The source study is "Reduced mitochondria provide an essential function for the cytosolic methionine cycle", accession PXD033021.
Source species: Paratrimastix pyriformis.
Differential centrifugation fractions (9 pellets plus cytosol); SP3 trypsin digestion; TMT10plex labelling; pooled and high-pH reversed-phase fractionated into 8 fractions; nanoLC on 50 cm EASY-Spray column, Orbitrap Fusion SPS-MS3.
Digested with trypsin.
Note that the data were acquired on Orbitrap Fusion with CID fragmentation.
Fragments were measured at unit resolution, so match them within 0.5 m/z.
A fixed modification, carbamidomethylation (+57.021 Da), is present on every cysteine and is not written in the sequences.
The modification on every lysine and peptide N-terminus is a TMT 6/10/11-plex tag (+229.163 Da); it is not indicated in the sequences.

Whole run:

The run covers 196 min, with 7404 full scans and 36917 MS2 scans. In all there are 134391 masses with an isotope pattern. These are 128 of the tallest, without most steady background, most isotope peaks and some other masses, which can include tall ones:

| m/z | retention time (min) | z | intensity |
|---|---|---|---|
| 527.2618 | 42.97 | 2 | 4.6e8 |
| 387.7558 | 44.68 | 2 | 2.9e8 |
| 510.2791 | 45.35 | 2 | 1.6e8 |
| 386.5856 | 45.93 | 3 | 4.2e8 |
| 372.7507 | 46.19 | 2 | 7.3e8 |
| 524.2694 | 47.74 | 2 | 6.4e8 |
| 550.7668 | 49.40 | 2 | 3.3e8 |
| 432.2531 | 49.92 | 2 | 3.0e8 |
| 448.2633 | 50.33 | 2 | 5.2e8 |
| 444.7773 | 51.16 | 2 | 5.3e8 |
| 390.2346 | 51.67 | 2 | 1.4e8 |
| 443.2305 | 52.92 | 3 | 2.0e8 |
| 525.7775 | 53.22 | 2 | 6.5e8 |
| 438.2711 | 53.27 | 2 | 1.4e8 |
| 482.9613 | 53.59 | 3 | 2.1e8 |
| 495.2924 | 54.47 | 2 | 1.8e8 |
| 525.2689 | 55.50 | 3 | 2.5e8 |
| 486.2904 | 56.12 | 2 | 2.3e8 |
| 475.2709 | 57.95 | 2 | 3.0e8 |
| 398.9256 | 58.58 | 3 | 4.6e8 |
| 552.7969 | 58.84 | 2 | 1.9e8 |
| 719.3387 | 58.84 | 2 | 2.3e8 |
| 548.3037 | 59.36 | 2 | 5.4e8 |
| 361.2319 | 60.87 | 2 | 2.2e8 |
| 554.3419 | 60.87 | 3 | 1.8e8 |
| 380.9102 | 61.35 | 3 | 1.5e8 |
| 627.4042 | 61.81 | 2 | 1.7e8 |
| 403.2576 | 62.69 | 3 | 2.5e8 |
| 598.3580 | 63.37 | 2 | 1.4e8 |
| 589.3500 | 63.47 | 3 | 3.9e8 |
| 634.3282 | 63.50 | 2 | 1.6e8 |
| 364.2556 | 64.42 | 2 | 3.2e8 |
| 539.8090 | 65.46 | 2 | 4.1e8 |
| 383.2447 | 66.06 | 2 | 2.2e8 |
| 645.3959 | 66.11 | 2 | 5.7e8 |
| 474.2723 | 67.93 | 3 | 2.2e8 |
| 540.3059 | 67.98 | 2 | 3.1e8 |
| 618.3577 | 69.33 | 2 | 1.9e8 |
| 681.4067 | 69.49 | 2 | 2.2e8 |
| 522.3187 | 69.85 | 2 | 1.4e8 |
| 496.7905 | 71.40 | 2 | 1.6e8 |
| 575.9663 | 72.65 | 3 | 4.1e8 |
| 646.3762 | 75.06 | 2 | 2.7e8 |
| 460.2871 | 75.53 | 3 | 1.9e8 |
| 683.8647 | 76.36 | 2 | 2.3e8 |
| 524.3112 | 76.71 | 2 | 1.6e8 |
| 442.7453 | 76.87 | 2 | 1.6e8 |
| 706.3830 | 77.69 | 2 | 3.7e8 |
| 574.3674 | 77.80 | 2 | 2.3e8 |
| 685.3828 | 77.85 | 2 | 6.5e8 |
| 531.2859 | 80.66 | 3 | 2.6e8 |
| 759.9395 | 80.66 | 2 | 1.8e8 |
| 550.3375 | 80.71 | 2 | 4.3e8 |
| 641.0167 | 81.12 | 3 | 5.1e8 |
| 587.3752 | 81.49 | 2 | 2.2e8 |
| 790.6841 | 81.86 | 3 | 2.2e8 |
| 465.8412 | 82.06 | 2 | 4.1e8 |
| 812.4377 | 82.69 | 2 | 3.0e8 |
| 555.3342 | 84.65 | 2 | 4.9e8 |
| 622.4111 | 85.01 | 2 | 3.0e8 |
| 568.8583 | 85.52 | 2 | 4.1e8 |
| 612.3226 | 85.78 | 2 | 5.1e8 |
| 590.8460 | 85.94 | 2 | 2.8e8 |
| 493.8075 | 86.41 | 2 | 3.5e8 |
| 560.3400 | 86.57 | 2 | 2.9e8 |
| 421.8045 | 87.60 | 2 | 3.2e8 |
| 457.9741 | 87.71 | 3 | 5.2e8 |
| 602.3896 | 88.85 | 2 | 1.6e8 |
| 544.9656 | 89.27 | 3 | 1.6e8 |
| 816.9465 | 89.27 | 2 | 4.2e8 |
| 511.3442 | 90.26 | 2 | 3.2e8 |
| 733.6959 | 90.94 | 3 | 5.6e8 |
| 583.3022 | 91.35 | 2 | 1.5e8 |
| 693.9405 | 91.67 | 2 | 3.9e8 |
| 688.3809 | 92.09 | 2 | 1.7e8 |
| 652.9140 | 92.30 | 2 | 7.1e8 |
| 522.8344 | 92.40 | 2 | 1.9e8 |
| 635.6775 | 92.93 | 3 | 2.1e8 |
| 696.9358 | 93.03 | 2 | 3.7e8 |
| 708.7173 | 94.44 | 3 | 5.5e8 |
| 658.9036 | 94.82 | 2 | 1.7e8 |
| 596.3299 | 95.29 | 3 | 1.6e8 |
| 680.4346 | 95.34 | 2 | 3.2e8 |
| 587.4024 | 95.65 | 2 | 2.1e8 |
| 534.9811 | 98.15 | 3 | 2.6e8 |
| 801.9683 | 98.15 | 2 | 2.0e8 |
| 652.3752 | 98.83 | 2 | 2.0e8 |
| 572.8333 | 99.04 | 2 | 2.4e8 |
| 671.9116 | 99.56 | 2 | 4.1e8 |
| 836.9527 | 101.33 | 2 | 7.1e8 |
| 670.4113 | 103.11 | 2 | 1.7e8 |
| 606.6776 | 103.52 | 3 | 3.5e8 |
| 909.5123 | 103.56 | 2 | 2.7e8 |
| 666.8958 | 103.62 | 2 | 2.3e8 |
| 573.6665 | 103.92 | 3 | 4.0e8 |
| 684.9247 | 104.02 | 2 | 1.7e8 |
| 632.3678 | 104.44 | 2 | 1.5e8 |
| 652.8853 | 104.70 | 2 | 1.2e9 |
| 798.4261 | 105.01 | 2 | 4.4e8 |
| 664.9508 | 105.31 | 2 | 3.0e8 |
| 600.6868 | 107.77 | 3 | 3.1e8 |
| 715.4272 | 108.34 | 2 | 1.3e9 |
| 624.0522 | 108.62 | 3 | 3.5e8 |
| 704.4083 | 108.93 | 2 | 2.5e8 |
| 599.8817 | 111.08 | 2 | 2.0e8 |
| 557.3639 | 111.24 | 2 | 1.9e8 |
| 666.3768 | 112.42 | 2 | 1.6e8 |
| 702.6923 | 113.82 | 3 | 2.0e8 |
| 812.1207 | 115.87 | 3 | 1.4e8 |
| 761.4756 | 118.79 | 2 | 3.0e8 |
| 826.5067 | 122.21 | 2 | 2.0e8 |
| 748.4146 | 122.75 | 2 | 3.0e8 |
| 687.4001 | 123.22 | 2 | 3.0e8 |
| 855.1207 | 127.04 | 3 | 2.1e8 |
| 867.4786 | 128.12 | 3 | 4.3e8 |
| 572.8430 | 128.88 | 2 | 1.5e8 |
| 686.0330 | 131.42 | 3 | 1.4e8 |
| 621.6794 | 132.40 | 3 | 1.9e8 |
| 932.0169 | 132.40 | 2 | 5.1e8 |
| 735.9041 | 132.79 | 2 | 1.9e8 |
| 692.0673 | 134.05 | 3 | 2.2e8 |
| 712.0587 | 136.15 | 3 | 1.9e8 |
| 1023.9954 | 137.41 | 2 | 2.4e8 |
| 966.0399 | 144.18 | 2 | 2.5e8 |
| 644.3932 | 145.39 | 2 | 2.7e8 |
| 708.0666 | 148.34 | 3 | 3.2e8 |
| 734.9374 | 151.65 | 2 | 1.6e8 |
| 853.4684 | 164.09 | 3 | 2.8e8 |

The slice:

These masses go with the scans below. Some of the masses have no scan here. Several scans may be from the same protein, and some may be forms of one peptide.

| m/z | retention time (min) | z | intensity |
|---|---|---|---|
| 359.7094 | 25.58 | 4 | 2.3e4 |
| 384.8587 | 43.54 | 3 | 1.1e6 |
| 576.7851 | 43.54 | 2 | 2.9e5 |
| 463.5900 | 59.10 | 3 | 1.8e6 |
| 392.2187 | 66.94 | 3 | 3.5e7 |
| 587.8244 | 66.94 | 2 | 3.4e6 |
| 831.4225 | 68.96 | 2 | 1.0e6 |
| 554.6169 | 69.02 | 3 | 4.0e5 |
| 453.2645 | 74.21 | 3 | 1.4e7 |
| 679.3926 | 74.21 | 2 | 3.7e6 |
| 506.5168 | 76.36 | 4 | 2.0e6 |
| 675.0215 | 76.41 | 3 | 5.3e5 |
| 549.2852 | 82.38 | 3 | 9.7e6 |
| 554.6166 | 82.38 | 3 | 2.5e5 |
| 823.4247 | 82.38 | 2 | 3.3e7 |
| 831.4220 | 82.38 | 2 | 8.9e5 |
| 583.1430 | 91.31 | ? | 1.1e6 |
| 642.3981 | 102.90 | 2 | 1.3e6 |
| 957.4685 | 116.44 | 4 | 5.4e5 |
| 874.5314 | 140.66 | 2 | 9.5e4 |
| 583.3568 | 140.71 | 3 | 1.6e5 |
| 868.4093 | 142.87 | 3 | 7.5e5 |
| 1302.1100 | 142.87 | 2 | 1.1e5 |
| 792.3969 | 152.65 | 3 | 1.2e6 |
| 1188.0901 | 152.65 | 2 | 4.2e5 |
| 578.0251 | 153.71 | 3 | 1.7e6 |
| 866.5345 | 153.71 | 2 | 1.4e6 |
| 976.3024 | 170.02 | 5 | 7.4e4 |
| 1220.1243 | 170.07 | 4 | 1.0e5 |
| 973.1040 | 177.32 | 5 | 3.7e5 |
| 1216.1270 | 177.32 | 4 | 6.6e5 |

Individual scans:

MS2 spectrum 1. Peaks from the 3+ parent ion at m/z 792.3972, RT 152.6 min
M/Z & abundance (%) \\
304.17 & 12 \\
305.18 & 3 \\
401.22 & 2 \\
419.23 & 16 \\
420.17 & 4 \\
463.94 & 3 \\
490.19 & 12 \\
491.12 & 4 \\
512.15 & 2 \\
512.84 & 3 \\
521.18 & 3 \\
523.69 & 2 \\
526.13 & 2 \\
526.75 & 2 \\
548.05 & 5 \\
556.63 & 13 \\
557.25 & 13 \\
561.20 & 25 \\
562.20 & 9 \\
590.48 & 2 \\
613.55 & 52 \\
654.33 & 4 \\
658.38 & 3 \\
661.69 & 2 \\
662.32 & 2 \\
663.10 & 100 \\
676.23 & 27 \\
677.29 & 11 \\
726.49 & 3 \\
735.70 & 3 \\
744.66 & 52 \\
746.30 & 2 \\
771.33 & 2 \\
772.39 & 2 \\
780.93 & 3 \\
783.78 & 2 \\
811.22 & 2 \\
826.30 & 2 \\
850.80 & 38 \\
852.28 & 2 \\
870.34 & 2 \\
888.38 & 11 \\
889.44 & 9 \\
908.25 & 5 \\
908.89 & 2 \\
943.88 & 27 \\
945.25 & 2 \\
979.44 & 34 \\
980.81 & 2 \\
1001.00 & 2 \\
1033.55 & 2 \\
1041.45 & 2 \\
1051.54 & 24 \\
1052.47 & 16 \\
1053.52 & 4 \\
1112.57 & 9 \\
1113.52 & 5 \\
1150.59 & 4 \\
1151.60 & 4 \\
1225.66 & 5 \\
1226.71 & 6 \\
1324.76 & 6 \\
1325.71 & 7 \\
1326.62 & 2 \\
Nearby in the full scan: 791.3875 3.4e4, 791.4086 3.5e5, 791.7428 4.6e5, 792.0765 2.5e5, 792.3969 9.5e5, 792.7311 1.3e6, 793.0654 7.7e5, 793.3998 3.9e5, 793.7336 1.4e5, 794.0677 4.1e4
What each peak is: 304.17 [y(2) +ER], 419.23 [y(3) +D], 490.19 [y(4) +A], 561.20 [y(5) +A], 676.23 [y(6) +D], 888.38 [y(8) +VI], 1051.54 [y(9) +Y], 1150.59 [y(10) +V], 654.33 [b(3) +NYF], 1041.45 [b(7)], 1112.57 [b(8) +A], 557.25 [b(8)++], 1225.66 [b(9) +L], 613.55 [b(9)++], 1324.76 [b(10) +V], 663.10 [b(10)++], 744.66 [b(11)++ +Y], 850.80 [b(13)++ +VI], 943.88 [b(15)++ +DA], 979.44 [b(16)++ +A], 658.38 [y(6)-H2O], 771.33 [y(7)-H2O], 420.17 [y(3) M+1], 491.12 [y(4) M+1], 562.20 [y(5) M+1], 677.29 [y(6) M+1], 1052.47 [y(9) M+1], 1113.52 [b(8) M+1]
Best candidate: NYFGNTDALVYVIDAADER (99%)

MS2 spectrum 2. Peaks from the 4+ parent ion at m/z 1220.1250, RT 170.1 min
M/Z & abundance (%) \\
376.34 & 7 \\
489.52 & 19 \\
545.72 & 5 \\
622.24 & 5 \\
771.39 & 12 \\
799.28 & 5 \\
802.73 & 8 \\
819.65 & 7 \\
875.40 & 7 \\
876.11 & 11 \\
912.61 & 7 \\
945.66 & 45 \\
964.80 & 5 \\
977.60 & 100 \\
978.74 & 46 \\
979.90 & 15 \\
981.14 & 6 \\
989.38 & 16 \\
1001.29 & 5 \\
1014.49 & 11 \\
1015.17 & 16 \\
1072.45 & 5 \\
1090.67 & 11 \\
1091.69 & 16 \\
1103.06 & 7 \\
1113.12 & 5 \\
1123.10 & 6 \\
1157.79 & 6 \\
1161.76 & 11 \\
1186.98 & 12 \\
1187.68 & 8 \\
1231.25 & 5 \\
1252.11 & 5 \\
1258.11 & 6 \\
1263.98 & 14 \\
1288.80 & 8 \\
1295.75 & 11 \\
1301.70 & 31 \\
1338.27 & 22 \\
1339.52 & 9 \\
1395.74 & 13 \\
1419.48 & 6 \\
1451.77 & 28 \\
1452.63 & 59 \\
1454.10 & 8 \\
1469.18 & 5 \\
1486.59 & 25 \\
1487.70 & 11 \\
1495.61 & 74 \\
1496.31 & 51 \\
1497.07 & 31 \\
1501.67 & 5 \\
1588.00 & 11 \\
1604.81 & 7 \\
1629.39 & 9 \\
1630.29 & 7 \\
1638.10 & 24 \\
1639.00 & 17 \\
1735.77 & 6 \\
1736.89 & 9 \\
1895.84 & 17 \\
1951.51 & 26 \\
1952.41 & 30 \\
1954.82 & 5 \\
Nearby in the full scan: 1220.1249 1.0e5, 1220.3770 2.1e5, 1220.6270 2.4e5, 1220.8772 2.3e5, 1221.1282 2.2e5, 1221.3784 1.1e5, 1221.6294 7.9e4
What each peak is: 977.60 [y(6)], 489.52 [y(6)++], 1090.67 [y(7) +L], 545.72 [y(7)++], 1161.76 [y(8) +A], 802.73 [y(12)++], 771.39 [b(5)], 875.40 [b(14)++], 1014.49 [b(16)++ +DY], 1186.98 [b(19)++ +DTE], 1451.77 [b(24)++], 1495.61 [b(25)++ +S], 1638.10 [b(28)++ +PST], 1735.77 [b(30)++ +PV], 1486.59 [b(25)-H2O++ or b(25)-NH3++], 978.74 [y(6) M+1]
Best candidate: VLDVDAPHALVNYIDYDTESDVDLSPSTPVM[Oxidation]VALPEEFVK (90%)

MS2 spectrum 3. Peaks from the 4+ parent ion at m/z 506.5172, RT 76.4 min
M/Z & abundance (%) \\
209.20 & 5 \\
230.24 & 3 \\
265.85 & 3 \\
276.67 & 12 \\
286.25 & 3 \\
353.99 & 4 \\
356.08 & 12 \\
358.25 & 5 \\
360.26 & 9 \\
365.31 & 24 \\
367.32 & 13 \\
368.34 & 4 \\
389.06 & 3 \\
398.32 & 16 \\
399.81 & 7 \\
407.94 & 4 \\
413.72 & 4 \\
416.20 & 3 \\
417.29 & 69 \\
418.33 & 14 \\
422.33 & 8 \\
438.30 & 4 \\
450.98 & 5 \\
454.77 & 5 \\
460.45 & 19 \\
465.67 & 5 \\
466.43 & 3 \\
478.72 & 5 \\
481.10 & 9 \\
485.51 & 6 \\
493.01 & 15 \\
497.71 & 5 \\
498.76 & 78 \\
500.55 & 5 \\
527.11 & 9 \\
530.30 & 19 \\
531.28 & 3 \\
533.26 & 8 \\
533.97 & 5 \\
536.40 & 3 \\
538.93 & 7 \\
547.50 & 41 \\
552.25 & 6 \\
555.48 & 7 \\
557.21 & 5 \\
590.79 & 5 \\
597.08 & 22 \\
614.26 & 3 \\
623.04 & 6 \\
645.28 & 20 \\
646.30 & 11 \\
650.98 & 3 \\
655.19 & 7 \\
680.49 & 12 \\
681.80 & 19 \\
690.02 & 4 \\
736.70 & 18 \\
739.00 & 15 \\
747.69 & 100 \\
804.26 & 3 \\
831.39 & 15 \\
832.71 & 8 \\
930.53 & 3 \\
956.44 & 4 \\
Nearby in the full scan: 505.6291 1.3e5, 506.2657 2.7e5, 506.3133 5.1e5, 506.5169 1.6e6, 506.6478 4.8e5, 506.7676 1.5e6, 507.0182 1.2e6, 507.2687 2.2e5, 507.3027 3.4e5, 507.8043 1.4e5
What each peak is: 360.26 [y(3) +GQR], 417.29 [y(4) +G], 530.30 [y(5) +I], 645.28 [y(6) +D], 831.39 [y(7) +W], 416.20 [y(7)++], 930.53 [y(8) +V], 590.79 [y(10)++ +LH], 736.70 [y(12)++ +YQ], 367.32 [b(1) +H], 438.30 [b(2) +A], 552.25 [b(3) +N], 276.67 [b(3)++], 358.25 [b(4)++ +Y], 422.33 [b(5)++ +Q], 956.44 [b(6) +L], 547.50 [b(7)++ +H], 365.31 [b(7)+++], 597.08 [b(8)++ +V], 398.32 [b(8)+++], 690.02 [b(9)++ +W], 460.45 [b(9)+++], 747.69 [b(10)++ +D], 498.76 [b(10)+++], 832.71 [b(12)++ +IG], 368.34 [b(1) M+1], 418.33 [y(4) M+1], 531.28 [y(5) M+1]
Best candidate: HANYQLHVWDIGGQR (99%)

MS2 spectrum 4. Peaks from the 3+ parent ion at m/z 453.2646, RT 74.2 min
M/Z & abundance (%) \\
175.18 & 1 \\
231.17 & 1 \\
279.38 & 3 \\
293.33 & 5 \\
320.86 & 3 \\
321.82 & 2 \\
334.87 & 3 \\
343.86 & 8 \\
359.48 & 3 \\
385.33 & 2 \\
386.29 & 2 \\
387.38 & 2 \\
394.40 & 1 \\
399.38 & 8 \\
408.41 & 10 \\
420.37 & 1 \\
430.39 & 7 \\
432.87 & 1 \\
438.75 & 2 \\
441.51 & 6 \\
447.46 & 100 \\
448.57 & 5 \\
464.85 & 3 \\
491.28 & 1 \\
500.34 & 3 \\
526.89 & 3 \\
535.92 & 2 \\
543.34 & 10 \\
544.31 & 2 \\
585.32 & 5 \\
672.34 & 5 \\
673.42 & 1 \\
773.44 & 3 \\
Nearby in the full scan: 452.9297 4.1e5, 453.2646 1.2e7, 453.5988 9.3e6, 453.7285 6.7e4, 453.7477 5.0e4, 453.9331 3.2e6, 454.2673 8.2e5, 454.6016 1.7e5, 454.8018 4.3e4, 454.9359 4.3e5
What each peak is: 543.34 [y(5)], 672.34 [y(6) +E], 773.44 [y(7) +T], 585.32 [b(3) +AFH], 293.33 [b(3)++], 343.86 [b(4)++ +T], 408.41 [b(5)++ +E], 464.85 [b(6)++ +L], 500.34 [b(7)++ +A], 535.92 [b(8)++ +A], 399.38 [b(5)-H2O++], 526.89 [b(8)-H2O++], 447.46 [p-H2O+++], 544.31 [y(5) M+1], 673.42 [y(6) M+1]
Best candidate: AFHTELAAIR (99%)

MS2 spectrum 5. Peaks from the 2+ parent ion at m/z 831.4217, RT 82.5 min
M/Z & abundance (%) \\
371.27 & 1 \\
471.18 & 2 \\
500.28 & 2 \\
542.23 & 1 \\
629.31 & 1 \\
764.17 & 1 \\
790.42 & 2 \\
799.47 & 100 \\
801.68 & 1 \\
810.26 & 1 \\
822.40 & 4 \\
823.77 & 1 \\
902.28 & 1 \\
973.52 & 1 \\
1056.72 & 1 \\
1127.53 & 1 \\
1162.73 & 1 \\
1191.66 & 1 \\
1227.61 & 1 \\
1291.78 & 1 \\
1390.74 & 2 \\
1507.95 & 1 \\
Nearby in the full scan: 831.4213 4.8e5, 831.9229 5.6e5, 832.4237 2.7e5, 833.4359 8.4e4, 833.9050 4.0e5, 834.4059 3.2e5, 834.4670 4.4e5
What each peak is: 371.27 [y(3) +VPR], 500.28 [y(4) +E], 629.31 [y(5) +E], 1390.74 [b(12)], 799.47 [b(7)-H2O], 822.40 [p-H2O++]
Best candidate: AGLAM[Oxidation]AGSEEEVPR (99%)

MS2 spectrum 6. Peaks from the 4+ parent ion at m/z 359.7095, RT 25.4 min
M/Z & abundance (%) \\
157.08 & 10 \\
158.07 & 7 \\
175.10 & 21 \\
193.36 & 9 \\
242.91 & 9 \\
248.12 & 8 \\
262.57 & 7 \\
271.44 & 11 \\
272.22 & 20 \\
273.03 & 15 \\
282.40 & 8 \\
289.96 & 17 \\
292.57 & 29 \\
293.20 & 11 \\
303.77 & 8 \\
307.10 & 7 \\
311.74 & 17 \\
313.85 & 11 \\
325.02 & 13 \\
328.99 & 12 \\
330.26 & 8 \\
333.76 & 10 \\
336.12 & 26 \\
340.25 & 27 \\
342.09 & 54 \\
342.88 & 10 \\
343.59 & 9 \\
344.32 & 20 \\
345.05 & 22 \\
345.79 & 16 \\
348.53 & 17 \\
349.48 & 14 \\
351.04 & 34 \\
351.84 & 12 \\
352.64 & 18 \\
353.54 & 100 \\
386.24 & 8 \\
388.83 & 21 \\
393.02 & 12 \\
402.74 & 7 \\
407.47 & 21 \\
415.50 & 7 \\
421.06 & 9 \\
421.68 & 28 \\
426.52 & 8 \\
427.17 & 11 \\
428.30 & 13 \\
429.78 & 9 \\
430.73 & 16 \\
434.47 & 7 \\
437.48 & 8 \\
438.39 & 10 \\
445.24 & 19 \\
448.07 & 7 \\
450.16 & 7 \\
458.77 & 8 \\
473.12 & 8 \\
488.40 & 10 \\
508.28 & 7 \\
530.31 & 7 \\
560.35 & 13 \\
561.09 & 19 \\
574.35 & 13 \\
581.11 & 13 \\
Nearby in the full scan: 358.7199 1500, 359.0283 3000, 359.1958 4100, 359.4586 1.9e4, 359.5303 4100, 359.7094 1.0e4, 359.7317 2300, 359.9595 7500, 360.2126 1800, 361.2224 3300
What each peak is: no assignments
Best candidate: no reliable match

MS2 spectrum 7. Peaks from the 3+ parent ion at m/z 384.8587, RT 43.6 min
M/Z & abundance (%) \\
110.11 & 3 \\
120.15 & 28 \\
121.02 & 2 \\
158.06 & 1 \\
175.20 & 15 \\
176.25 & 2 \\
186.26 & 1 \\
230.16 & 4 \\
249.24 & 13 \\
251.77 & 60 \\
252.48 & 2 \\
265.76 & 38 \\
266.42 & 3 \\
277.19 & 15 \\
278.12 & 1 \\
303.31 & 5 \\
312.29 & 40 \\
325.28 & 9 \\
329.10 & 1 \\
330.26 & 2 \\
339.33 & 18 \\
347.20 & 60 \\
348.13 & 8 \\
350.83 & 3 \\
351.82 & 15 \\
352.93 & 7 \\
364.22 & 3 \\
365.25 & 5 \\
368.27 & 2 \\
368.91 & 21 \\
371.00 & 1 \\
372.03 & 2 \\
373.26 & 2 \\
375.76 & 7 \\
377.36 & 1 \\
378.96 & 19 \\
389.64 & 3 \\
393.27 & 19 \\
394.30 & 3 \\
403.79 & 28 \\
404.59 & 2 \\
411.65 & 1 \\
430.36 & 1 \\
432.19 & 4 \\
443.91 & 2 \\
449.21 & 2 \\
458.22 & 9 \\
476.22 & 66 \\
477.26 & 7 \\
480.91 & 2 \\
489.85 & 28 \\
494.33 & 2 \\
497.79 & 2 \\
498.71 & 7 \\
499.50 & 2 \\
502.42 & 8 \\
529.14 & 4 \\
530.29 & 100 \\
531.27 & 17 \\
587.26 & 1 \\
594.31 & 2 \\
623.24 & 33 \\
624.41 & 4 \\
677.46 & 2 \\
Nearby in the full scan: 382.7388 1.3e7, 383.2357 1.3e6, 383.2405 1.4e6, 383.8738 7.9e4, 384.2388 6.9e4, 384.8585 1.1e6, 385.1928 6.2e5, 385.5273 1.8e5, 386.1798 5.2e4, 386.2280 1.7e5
What each peak is: 175.20 [y(1) +R], 347.20 [y(3) +GD], 476.22 [y(4) +E], 623.24 [y(5) +F], 312.29 [y(5)++], 393.27 [b(1) +Y], 530.29 [b(2) +H], 265.76 [b(2)++], 677.46 [b(3) +F], 339.33 [b(3)++], 403.79 [b(4)++ +E], 432.19 [b(5)++ +G], 489.85 [b(6)++ +D], 458.22 [y(4)-H2O], 365.25 [a(1)], 378.96 [p-H2O+++], 110.11 [imm. H], 120.15 [imm. F], 394.30 [b(1) M+1], 477.26 [y(4) M+1], 531.27 [b(2) M+1], 624.41 [y(5) M+1]
Best candidate: YHFEGDR (99%)

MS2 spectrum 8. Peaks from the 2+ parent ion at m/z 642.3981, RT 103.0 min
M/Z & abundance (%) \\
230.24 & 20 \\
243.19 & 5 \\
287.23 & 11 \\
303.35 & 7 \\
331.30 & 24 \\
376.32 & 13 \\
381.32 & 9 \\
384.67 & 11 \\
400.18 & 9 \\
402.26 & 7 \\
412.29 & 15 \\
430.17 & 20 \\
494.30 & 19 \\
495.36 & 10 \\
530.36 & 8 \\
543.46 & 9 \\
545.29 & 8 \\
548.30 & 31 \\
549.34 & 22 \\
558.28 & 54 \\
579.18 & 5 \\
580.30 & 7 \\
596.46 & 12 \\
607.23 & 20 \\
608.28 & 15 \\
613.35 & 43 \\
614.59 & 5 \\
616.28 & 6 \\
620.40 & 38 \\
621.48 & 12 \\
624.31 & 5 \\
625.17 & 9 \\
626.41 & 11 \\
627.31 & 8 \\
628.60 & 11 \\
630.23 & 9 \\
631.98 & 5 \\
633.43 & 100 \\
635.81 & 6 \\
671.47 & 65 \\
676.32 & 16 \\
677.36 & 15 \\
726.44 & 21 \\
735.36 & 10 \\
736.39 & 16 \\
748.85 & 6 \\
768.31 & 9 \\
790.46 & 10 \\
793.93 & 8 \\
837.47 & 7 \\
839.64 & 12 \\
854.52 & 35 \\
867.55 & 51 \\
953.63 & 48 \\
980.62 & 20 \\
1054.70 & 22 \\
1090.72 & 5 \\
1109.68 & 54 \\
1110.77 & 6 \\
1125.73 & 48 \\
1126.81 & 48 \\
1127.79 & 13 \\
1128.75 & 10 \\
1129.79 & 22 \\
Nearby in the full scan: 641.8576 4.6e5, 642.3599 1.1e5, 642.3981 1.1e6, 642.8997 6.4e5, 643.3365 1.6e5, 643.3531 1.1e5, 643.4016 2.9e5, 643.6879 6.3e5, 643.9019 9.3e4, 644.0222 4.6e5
What each peak is: 613.35 [y(5)], 726.44 [y(6) +L], 854.52 [y(7) +Q], 953.63 [y(8) +V], 331.30 [b(1) +T], 430.17 [b(2) +V], 558.28 [b(3) +Q], 671.47 [b(4) +L], 867.55 [b(6) +PV], 980.62 [b(7) +L], 1109.68 [b(8) +E], 287.23 [y(2)-NH3], 400.18 [y(3)-NH3], 837.47 [y(7)-NH3], 412.29 [b(2)-H2O], 303.35 [a(1)], 402.26 [a(2)], 530.36 [a(3)], 633.43 [p-H2O++], 1110.77 [b(8) M+1]
Best candidate: TVQLPVLER (99%)

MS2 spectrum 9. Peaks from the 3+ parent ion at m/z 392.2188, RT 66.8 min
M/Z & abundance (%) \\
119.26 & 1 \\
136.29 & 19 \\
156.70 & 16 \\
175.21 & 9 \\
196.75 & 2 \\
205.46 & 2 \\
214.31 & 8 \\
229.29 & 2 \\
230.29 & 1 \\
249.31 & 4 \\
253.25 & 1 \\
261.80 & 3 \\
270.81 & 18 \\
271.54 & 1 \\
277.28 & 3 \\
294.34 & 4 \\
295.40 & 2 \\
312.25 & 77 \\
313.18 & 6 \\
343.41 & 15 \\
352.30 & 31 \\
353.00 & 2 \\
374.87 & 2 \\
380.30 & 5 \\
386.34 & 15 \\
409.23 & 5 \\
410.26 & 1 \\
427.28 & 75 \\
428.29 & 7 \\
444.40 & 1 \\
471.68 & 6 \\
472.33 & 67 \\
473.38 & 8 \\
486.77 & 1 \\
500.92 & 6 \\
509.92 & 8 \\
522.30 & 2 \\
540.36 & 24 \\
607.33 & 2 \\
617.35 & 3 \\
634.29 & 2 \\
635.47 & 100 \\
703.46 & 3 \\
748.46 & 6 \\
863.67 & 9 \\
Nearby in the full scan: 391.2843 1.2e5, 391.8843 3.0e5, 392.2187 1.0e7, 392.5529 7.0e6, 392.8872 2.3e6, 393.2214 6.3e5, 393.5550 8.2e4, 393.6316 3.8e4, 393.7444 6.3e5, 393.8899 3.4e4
What each peak is: 175.21 [y(1) +R], 312.25 [y(2) +H], 156.70 [y(2)++], 427.28 [y(3) +D], 214.31 [y(3)++], 540.36 [y(4) +L], 270.81 [y(4)++], 703.46 [y(5) +Y], 352.30 [y(5)++], 472.33 [b(2) +LE], 635.47 [b(3) +Y], 748.46 [b(4) +L], 374.87 [b(4)++], 863.67 [b(5) +D], 500.92 [b(6)++ +H], 409.23 [y(3)-H2O], 522.30 [y(4)-H2O], 261.80 [y(4)-H2O++], 617.35 [b(3)-H2O], 343.41 [b(1) or y(5)-H2O++], 386.34 [p-H2O+++], 136.29 [imm. Y], 410.26 [y(3)-H2O M+1], 428.29 [y(3) M+1], 473.38 [b(2) M+1]
Best candidate: LEYLDHR (99%)

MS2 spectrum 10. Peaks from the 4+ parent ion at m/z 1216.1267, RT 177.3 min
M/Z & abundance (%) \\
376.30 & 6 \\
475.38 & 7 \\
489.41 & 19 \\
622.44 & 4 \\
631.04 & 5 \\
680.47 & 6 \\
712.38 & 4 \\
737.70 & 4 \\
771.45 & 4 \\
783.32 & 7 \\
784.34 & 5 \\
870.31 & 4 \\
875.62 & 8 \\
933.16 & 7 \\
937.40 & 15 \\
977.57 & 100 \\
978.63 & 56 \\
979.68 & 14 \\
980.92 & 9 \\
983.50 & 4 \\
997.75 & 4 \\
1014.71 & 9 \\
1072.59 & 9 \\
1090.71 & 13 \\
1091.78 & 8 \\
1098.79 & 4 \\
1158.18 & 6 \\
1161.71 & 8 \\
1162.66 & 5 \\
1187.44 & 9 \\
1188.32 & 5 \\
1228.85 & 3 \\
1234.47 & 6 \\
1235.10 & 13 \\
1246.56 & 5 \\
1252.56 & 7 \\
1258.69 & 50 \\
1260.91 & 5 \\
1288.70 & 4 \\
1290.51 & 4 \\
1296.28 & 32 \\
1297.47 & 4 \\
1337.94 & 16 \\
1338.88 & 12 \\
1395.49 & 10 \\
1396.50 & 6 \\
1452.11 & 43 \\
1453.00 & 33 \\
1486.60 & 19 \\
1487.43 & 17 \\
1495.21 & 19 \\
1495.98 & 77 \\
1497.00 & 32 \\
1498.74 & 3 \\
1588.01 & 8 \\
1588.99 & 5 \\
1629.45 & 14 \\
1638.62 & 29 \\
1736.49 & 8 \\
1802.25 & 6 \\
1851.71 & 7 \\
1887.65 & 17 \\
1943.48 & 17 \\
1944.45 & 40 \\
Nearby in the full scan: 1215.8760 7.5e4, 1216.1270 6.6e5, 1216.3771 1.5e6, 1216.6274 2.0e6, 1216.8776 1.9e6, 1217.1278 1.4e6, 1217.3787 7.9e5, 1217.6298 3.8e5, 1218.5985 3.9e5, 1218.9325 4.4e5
Compared with scan 2, the neutral mass is about 15.99 Da lighter. Shared peaks include scan 2's b(16)++, b(19)++, b(24)++, b(25)++, y(6), y(6)++, y(7) and y(8).
What each peak is: 376.30 [y(1) +K], 475.38 [y(2) +V], 622.44 [y(3) +F], 977.57 [y(6) +PEE], 489.41 [y(6)++], 1090.71 [y(7) +L], 1161.71 [y(8) +A], 1588.01 [y(12)], 937.40 [y(15)++ +PST], 771.45 [b(5)], 680.47 [b(11)++], 737.70 [b(12)++ +N], 875.62 [b(14)++ +YI], 933.16 [b(15)++ +D], 1014.71 [b(16)++ +Y], 1187.44 [b(19)++ +DTE], 1337.94 [b(22)++ +SDV], 1395.49 [b(23)++ +D], 1452.11 [b(24)++ +L], 1495.21 [b(25)++ +S], 1486.60 [b(25)-H2O++ or b(25)-NH3++], 978.63 [y(6) M+1], 1091.78 [y(7) M+1], 1162.66 [y(8) M+1], 1588.99 [y(12) M+1]
Best candidate: VLDVDAPHALVNYIDYDTESDVDLSPSTPVMVALPEEFVK (90%)

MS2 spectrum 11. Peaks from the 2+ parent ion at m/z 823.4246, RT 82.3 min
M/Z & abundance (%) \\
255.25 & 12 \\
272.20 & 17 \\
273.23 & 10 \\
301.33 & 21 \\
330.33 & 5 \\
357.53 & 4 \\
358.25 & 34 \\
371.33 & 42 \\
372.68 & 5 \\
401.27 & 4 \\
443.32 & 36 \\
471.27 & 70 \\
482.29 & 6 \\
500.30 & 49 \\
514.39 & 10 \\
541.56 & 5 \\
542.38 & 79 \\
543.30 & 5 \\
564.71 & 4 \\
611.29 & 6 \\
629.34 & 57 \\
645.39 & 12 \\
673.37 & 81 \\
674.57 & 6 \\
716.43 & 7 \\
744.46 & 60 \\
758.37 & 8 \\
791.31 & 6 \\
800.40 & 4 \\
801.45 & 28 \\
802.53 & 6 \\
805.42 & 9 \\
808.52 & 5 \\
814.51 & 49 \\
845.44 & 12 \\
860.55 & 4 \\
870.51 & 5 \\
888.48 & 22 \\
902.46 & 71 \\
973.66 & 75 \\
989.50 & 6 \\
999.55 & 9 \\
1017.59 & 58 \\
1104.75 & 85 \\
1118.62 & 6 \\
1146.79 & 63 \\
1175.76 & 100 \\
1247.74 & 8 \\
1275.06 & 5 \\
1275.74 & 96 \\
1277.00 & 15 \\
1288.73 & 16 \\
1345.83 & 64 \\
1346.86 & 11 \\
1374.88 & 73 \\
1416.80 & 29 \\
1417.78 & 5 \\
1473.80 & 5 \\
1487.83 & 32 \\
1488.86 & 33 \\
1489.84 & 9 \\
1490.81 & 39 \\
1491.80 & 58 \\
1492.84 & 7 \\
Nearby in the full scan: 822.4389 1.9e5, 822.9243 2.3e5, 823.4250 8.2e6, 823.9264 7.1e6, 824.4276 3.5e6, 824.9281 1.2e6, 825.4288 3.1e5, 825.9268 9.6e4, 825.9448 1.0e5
Against scan 5, this peptide measures about 15.99 Da lighter. Recurring here: that scan's y(3), y(4) and y(5). Shifted by that mass: scan 5's b(12) to 1374.88.
What each peak is: 272.20 [y(2) +PR], 371.33 [y(3) +V], 500.30 [y(4) +E], 629.34 [y(5) +E], 758.37 [y(6) +E], 845.44 [y(7) +S], 902.46 [y(8) +G], 973.66 [y(9) +A], 1104.75 [y(10) +M], 1175.76 [y(11) +A], 1288.73 [y(12) +L], 1345.83 [y(13) +G], 301.33 [b(1) +A], 358.25 [b(2) +G], 471.27 [b(3) +L], 542.38 [b(4) +A], 673.37 [b(5) +M], 744.46 [b(6) +A], 801.45 [b(7) +G], 888.48 [b(8) +S], 1017.59 [b(9) +E], 1146.79 [b(10) +E], 1275.74 [b(11) +E], 1374.88 [b(12) +V], 255.25 [y(2)-NH3], 482.29 [y(4)-H2O], 611.29 [y(5)-H2O], 870.51 [b(8)-H2O], 999.55 [b(9)-H2O], 330.33 [a(2)], 443.32 [a(3)], 514.39 [a(4)], 716.43 [a(6)], 860.55 [a(8)], 989.50 [a(9)], 1118.62 [a(10)], 1247.74 [a(11)], 814.51 [p-H2O++], 543.30 [b(4) M+1], 674.57 [b(5) M+1], 802.53 [b(7) M+1], 1346.86 [y(13) M+1]
Best candidate: AGLAMAGSEEEVPR (99%)

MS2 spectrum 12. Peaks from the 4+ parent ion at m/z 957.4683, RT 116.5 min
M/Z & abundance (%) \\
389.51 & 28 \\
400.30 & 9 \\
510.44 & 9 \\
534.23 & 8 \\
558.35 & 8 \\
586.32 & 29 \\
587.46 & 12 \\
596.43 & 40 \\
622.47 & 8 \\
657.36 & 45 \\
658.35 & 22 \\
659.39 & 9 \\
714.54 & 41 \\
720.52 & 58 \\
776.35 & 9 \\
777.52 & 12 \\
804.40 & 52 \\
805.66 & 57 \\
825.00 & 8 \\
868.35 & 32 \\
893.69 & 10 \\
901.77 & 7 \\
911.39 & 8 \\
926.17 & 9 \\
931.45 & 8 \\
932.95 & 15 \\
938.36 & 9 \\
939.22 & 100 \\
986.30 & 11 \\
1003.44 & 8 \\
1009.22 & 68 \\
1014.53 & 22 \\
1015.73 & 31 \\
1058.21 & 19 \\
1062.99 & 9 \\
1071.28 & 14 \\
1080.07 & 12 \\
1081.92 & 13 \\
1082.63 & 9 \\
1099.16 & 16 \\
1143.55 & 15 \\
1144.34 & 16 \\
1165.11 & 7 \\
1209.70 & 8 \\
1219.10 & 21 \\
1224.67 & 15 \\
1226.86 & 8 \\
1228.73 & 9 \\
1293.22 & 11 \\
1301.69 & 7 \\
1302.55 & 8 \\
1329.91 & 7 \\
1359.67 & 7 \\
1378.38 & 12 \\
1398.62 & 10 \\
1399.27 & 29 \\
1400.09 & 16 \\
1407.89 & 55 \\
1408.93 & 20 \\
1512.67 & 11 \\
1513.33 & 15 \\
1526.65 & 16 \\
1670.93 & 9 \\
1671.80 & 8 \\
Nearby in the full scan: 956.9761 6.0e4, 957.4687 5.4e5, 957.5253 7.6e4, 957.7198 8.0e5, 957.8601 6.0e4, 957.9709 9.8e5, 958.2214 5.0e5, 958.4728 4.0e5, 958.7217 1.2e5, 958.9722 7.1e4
What each peak is: 534.23 [y(4)], 777.52 [y(6) +SR], 389.51 [y(6)++], 1003.44 [y(8) +PE], 1398.62 [y(12)], 893.69 [y(15)++ +EEE], 596.43 [y(15)+++], 1015.73 [y(17)++ +ED], 825.00 [y(21)+++], 1512.67 [y(26)++], 1143.55 [y(29)+++ +WAF], 400.30 [b(2) +GL], 586.32 [b(3) +W], 657.36 [b(4) +A], 804.40 [b(5) +F], 901.77 [b(6) +P], 1014.53 [b(7) +L], 1226.86 [b(9) +PD], 1293.22 [b(20)++], 1224.67 [y(11)-H2O], 1209.70 [b(9)-NH3], 558.35 [a(3)], 587.46 [b(3) M+1], 658.35 [b(4) M+1]
Best candidate: GLWAFPLPDEQADQEDEEERAPAPESRPVYR (99%)

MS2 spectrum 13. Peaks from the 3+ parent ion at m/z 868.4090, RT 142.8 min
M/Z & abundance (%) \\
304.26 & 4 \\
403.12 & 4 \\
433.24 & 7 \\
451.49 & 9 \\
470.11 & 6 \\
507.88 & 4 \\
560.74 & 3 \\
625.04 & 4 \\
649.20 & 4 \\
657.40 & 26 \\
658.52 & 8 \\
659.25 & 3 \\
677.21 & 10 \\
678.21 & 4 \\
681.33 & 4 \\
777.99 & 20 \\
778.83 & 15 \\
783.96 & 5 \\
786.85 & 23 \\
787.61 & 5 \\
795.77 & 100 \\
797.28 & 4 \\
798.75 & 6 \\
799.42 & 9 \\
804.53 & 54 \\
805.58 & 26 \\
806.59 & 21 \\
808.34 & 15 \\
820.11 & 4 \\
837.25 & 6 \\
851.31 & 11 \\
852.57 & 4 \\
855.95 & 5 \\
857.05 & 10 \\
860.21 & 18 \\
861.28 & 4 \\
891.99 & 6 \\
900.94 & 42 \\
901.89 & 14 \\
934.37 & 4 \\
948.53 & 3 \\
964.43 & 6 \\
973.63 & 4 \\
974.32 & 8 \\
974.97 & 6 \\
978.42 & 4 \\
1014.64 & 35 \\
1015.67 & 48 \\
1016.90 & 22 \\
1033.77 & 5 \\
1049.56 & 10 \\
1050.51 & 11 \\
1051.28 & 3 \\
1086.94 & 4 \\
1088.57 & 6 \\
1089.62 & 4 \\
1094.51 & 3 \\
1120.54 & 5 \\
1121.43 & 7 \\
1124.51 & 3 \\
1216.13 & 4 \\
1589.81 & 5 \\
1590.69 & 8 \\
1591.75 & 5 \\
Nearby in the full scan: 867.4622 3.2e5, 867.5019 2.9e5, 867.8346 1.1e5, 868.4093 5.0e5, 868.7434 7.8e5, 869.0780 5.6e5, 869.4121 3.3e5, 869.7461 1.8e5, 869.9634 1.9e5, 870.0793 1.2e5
Compared with scan 12, this peptide measures about 1223.64 Da lighter. The peaks in common include scan 12's b(4), b(5) and b(7).
What each peak is: 304.26 [y(2) +ER], 433.24 [y(3) +E], 677.21 [y(5) +DE], 934.37 [y(7) +QE], 1049.56 [y(8) +D], 1120.54 [y(9) +A], 560.74 [y(9)++], 625.04 [y(10)++ +Q], 1589.81 [y(13) +PDE], 795.77 [y(13)++], 974.32 [y(16)++ +FPL], 657.40 [b(4)], 804.53 [b(5) +F], 451.49 [b(6)++ +P], 1014.64 [b(7) +L], 777.99 [b(12)++], 659.25 [y(5)-H2O], 658.52 [b(4) M+1], 678.21 [y(5) M+1], 805.58 [b(5) M+1]
Best candidate: GLWAFPLPDEQADQEDEEER (99%)

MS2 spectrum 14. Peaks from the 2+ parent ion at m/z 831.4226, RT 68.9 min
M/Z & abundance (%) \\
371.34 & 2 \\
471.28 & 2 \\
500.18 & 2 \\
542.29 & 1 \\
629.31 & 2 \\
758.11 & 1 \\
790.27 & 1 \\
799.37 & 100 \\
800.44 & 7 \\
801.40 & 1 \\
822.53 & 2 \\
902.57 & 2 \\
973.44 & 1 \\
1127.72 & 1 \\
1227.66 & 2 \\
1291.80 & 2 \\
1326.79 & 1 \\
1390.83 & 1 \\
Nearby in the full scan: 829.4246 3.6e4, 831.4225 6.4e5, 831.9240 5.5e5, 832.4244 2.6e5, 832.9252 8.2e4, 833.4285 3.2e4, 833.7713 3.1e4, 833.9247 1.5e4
What each peak is: 500.18 [y(4)], 629.31 [y(5) +E], 799.37 [b(7)-H2O], 822.53 [p-H2O++], 800.44 [b(7)-H2O M+1]
Best candidate: AGLAM[Oxidation]AGSEEEVPR (99%)

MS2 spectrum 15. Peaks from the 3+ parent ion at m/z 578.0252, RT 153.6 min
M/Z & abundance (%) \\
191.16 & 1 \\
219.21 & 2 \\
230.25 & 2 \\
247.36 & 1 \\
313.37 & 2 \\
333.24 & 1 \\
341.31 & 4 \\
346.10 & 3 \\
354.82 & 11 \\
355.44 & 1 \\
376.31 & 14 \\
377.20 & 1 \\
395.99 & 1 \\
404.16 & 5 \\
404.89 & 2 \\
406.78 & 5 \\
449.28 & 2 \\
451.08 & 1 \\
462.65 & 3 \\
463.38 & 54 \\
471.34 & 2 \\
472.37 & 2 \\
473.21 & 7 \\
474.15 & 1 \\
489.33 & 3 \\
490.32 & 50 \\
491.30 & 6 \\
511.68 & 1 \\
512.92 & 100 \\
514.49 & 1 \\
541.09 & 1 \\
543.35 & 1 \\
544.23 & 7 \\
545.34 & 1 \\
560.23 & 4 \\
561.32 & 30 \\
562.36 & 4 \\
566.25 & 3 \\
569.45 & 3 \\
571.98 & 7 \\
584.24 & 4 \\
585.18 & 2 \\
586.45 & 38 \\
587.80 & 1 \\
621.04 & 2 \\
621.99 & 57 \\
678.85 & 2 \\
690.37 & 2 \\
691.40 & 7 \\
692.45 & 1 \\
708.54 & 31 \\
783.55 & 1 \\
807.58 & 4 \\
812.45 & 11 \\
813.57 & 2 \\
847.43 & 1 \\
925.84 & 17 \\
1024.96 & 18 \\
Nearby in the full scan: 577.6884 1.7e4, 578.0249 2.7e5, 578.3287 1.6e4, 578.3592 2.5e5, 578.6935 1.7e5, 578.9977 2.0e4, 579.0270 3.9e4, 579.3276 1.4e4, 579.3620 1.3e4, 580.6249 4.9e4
What each peak is: 376.31 [y(1) +K], 490.32 [y(2) +N], 561.32 [y(3) +A], 708.54 [y(4) +F], 354.82 [y(4)++], 807.58 [y(5) +V], 584.24 [b(4)], 812.45 [b(6) +PM], 406.78 [b(6)++], 925.84 [b(7) +L], 463.38 [b(7)++], 1024.96 [b(8) +V], 512.92 [b(8)++], 586.45 [b(9)++ +F], 621.99 [b(10)++ +A], 690.37 [y(4)-H2O], 691.40 [y(4)-NH3], 377.20 [y(1) M+1], 491.30 [y(2) M+1], 562.36 [y(3) M+1], 585.18 [b(4) M+1], 692.45 [y(4)-NH3 M+1], 813.57 [b(6) M+1]
Best candidate: LAGLPMLVFANK (99%)

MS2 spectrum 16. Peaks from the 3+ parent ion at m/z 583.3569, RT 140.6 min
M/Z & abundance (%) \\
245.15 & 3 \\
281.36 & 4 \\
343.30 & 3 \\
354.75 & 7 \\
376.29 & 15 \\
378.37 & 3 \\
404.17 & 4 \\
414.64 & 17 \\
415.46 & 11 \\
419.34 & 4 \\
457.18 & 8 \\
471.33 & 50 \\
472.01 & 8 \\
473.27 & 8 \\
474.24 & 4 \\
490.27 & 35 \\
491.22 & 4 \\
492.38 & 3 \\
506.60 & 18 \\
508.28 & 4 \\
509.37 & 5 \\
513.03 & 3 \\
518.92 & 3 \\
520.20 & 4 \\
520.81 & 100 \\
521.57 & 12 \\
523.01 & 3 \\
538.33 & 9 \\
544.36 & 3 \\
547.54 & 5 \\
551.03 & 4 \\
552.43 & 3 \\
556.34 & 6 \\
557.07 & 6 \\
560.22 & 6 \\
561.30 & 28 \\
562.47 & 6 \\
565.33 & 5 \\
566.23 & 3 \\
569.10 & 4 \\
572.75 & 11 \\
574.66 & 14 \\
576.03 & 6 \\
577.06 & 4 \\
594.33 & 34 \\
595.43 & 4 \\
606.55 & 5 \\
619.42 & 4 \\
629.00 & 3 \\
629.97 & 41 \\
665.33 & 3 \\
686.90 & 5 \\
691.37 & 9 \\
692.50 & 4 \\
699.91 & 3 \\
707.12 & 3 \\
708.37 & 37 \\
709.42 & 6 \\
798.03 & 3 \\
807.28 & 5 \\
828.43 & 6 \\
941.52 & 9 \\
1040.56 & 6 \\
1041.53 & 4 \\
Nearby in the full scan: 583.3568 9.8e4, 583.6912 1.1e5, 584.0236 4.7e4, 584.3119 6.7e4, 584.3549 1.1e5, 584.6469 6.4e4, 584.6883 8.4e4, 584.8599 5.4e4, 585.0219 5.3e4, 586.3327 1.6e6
Relative to scan 15, this peptide measures about 16.00 Da heavier. Recurring here: scan 15's y(1), y(2), y(3) and y(4). Shifted by that mass, divided by the ion's charge: scan 15's b(6) to 828.43, b(6)++ to 414.64, b(7) to 941.52, b(8) to 1040.56, b(8)++ to 520.81.
What each peak is: 376.29 [y(1) +K], 490.27 [y(2) +N], 561.30 [y(3) +A], 708.37 [y(4) +F], 343.30 [b(1) +L], 828.43 [b(6)], 414.64 [b(6)++], 941.52 [b(7) +L], 1040.56 [b(8) +V], 520.81 [b(8)++], 594.33 [b(9)++ +F], 629.97 [b(10)++ +A], 686.90 [b(11)++ +N], 473.27 [y(2)-NH3], 691.37 [y(4)-NH3], 471.33 [b(7)++ or b(3)], 491.22 [y(2) M+1], 562.47 [y(3) M+1], 692.50 [y(4)-NH3 M+1], 709.42 [y(4) M+1], 1041.53 [b(8) M+1]
Best candidate: LAGLPM[Oxidation]LVFANK (99%)

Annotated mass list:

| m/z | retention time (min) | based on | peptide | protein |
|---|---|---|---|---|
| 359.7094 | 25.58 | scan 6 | no label | - |
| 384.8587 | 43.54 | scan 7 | YHFEGDR | RAD50-interacting protein 1 (A0ABQ8UML3) |
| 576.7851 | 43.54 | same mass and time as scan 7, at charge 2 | YHFEGDR | RAD50-interacting protein 1 (A0ABQ8UML3) |
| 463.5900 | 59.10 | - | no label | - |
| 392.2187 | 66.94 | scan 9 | LEYLDHR | Ribonuclease TUDOR 1 (A0ABQ8UVL2) |
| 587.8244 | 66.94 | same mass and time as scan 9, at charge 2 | LEYLDHR | Ribonuclease TUDOR 1 (A0ABQ8UVL2) |
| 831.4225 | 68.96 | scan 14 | AGLAM[Oxidation]AGSEEEVPR | Ribonuclease TUDOR 1 (A0ABQ8UVL2) |
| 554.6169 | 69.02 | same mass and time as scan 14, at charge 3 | AGLAM[Oxidation]AGSEEEVPR | Ribonuclease TUDOR 1 (A0ABQ8UVL2) |
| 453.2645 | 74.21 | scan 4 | AFHTELAAIR | Ribonuclease TUDOR 1 (A0ABQ8UVL2) |
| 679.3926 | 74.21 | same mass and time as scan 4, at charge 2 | AFHTELAAIR | Ribonuclease TUDOR 1 (A0ABQ8UVL2) |
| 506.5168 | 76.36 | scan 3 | HANYQLHVWDIGGQR | ADP-ribosylation factor 1 (A0ABQ8UV91) |
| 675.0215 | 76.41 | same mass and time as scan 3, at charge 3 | HANYQLHVWDIGGQR | ADP-ribosylation factor 1 (A0ABQ8UV91) |
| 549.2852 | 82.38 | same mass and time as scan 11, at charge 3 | AGLAMAGSEEEVPR | Ribonuclease TUDOR 1 (A0ABQ8UVL2) |
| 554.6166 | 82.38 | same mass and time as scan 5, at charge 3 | AGLAM[Oxidation]AGSEEEVPR | Ribonuclease TUDOR 1 (A0ABQ8UVL2) |
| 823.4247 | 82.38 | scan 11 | AGLAMAGSEEEVPR | Ribonuclease TUDOR 1 (A0ABQ8UVL2) |
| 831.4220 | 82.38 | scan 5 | AGLAM[Oxidation]AGSEEEVPR | Ribonuclease TUDOR 1 (A0ABQ8UVL2) |
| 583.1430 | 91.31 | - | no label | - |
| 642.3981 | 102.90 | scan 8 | TVQLPVLER | RAD50-interacting protein 1 (A0ABQ8UML3) |
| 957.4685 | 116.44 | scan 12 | GLWAFPLPDEQADQEDEEERAPAPESRPVYR | Ribonuclease TUDOR 1 (A0ABQ8UVL2) |
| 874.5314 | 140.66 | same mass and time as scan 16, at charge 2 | LAGLPM[Oxidation]LVFANK | ADP-ribosylation factor 1 (A0ABQ8UV91) |
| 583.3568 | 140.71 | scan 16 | LAGLPM[Oxidation]LVFANK | ADP-ribosylation factor 1 (A0ABQ8UV91) |
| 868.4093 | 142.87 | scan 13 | GLWAFPLPDEQADQEDEEER | Ribonuclease TUDOR 1 (A0ABQ8UVL2) |
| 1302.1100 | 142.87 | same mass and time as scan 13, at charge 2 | GLWAFPLPDEQADQEDEEER | Ribonuclease TUDOR 1 (A0ABQ8UVL2) |
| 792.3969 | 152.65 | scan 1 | NYFGNTDALVYVIDAADER | ADP-ribosylation factor 1 (A0ABQ8UV91) |
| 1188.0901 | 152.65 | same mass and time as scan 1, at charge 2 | NYFGNTDALVYVIDAADER | ADP-ribosylation factor 1 (A0ABQ8UV91) |
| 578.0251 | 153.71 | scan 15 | LAGLPMLVFANK | ADP-ribosylation factor 1 (A0ABQ8UV91) |
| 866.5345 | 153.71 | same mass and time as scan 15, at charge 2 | LAGLPMLVFANK | ADP-ribosylation factor 1 (A0ABQ8UV91) |
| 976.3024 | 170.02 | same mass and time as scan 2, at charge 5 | VLDVDAPHALVNYIDYDTESDVDLSPSTPVM[Oxidation]VALPEEFVK | Ribonuclease TUDOR 1 (A0ABQ8UVL2) |
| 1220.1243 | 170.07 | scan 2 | VLDVDAPHALVNYIDYDTESDVDLSPSTPVM[Oxidation]VALPEEFVK | Ribonuclease TUDOR 1 (A0ABQ8UVL2) |
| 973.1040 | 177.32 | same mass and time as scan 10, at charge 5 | VLDVDAPHALVNYIDYDTESDVDLSPSTPVMVALPEEFVK | Ribonuclease TUDOR 1 (A0ABQ8UVL2) |
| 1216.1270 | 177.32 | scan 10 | VLDVDAPHALVNYIDYDTESDVDLSPSTPVMVALPEEFVK | Ribonuclease TUDOR 1 (A0ABQ8UVL2) |

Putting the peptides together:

- Scans 1, 3, 15 and 16: 3 peptides of ADP-ribosylation factor 1 (PAPYR_255, A0ABQ8UV91). These scans cover residues 57-71, 79-97 and 115-126 of its 177 residues.
- Scans 2, 4, 5, 9, 10, 11, 12, 13 and 14: 6 peptides of Ribonuclease TUDOR 1 (PAPYR_394, A0ABQ8UVL2). These scans cover residues 634-664, 736-775, 817-823 and 856-879 of its 917 residues.
- Scans 7 and 8: 2 peptides of RAD50-interacting protein 1 (PAPYR_4774, A0ABQ8UML3). These scans cover residues 382-388 and 573-581 of its 780 residues.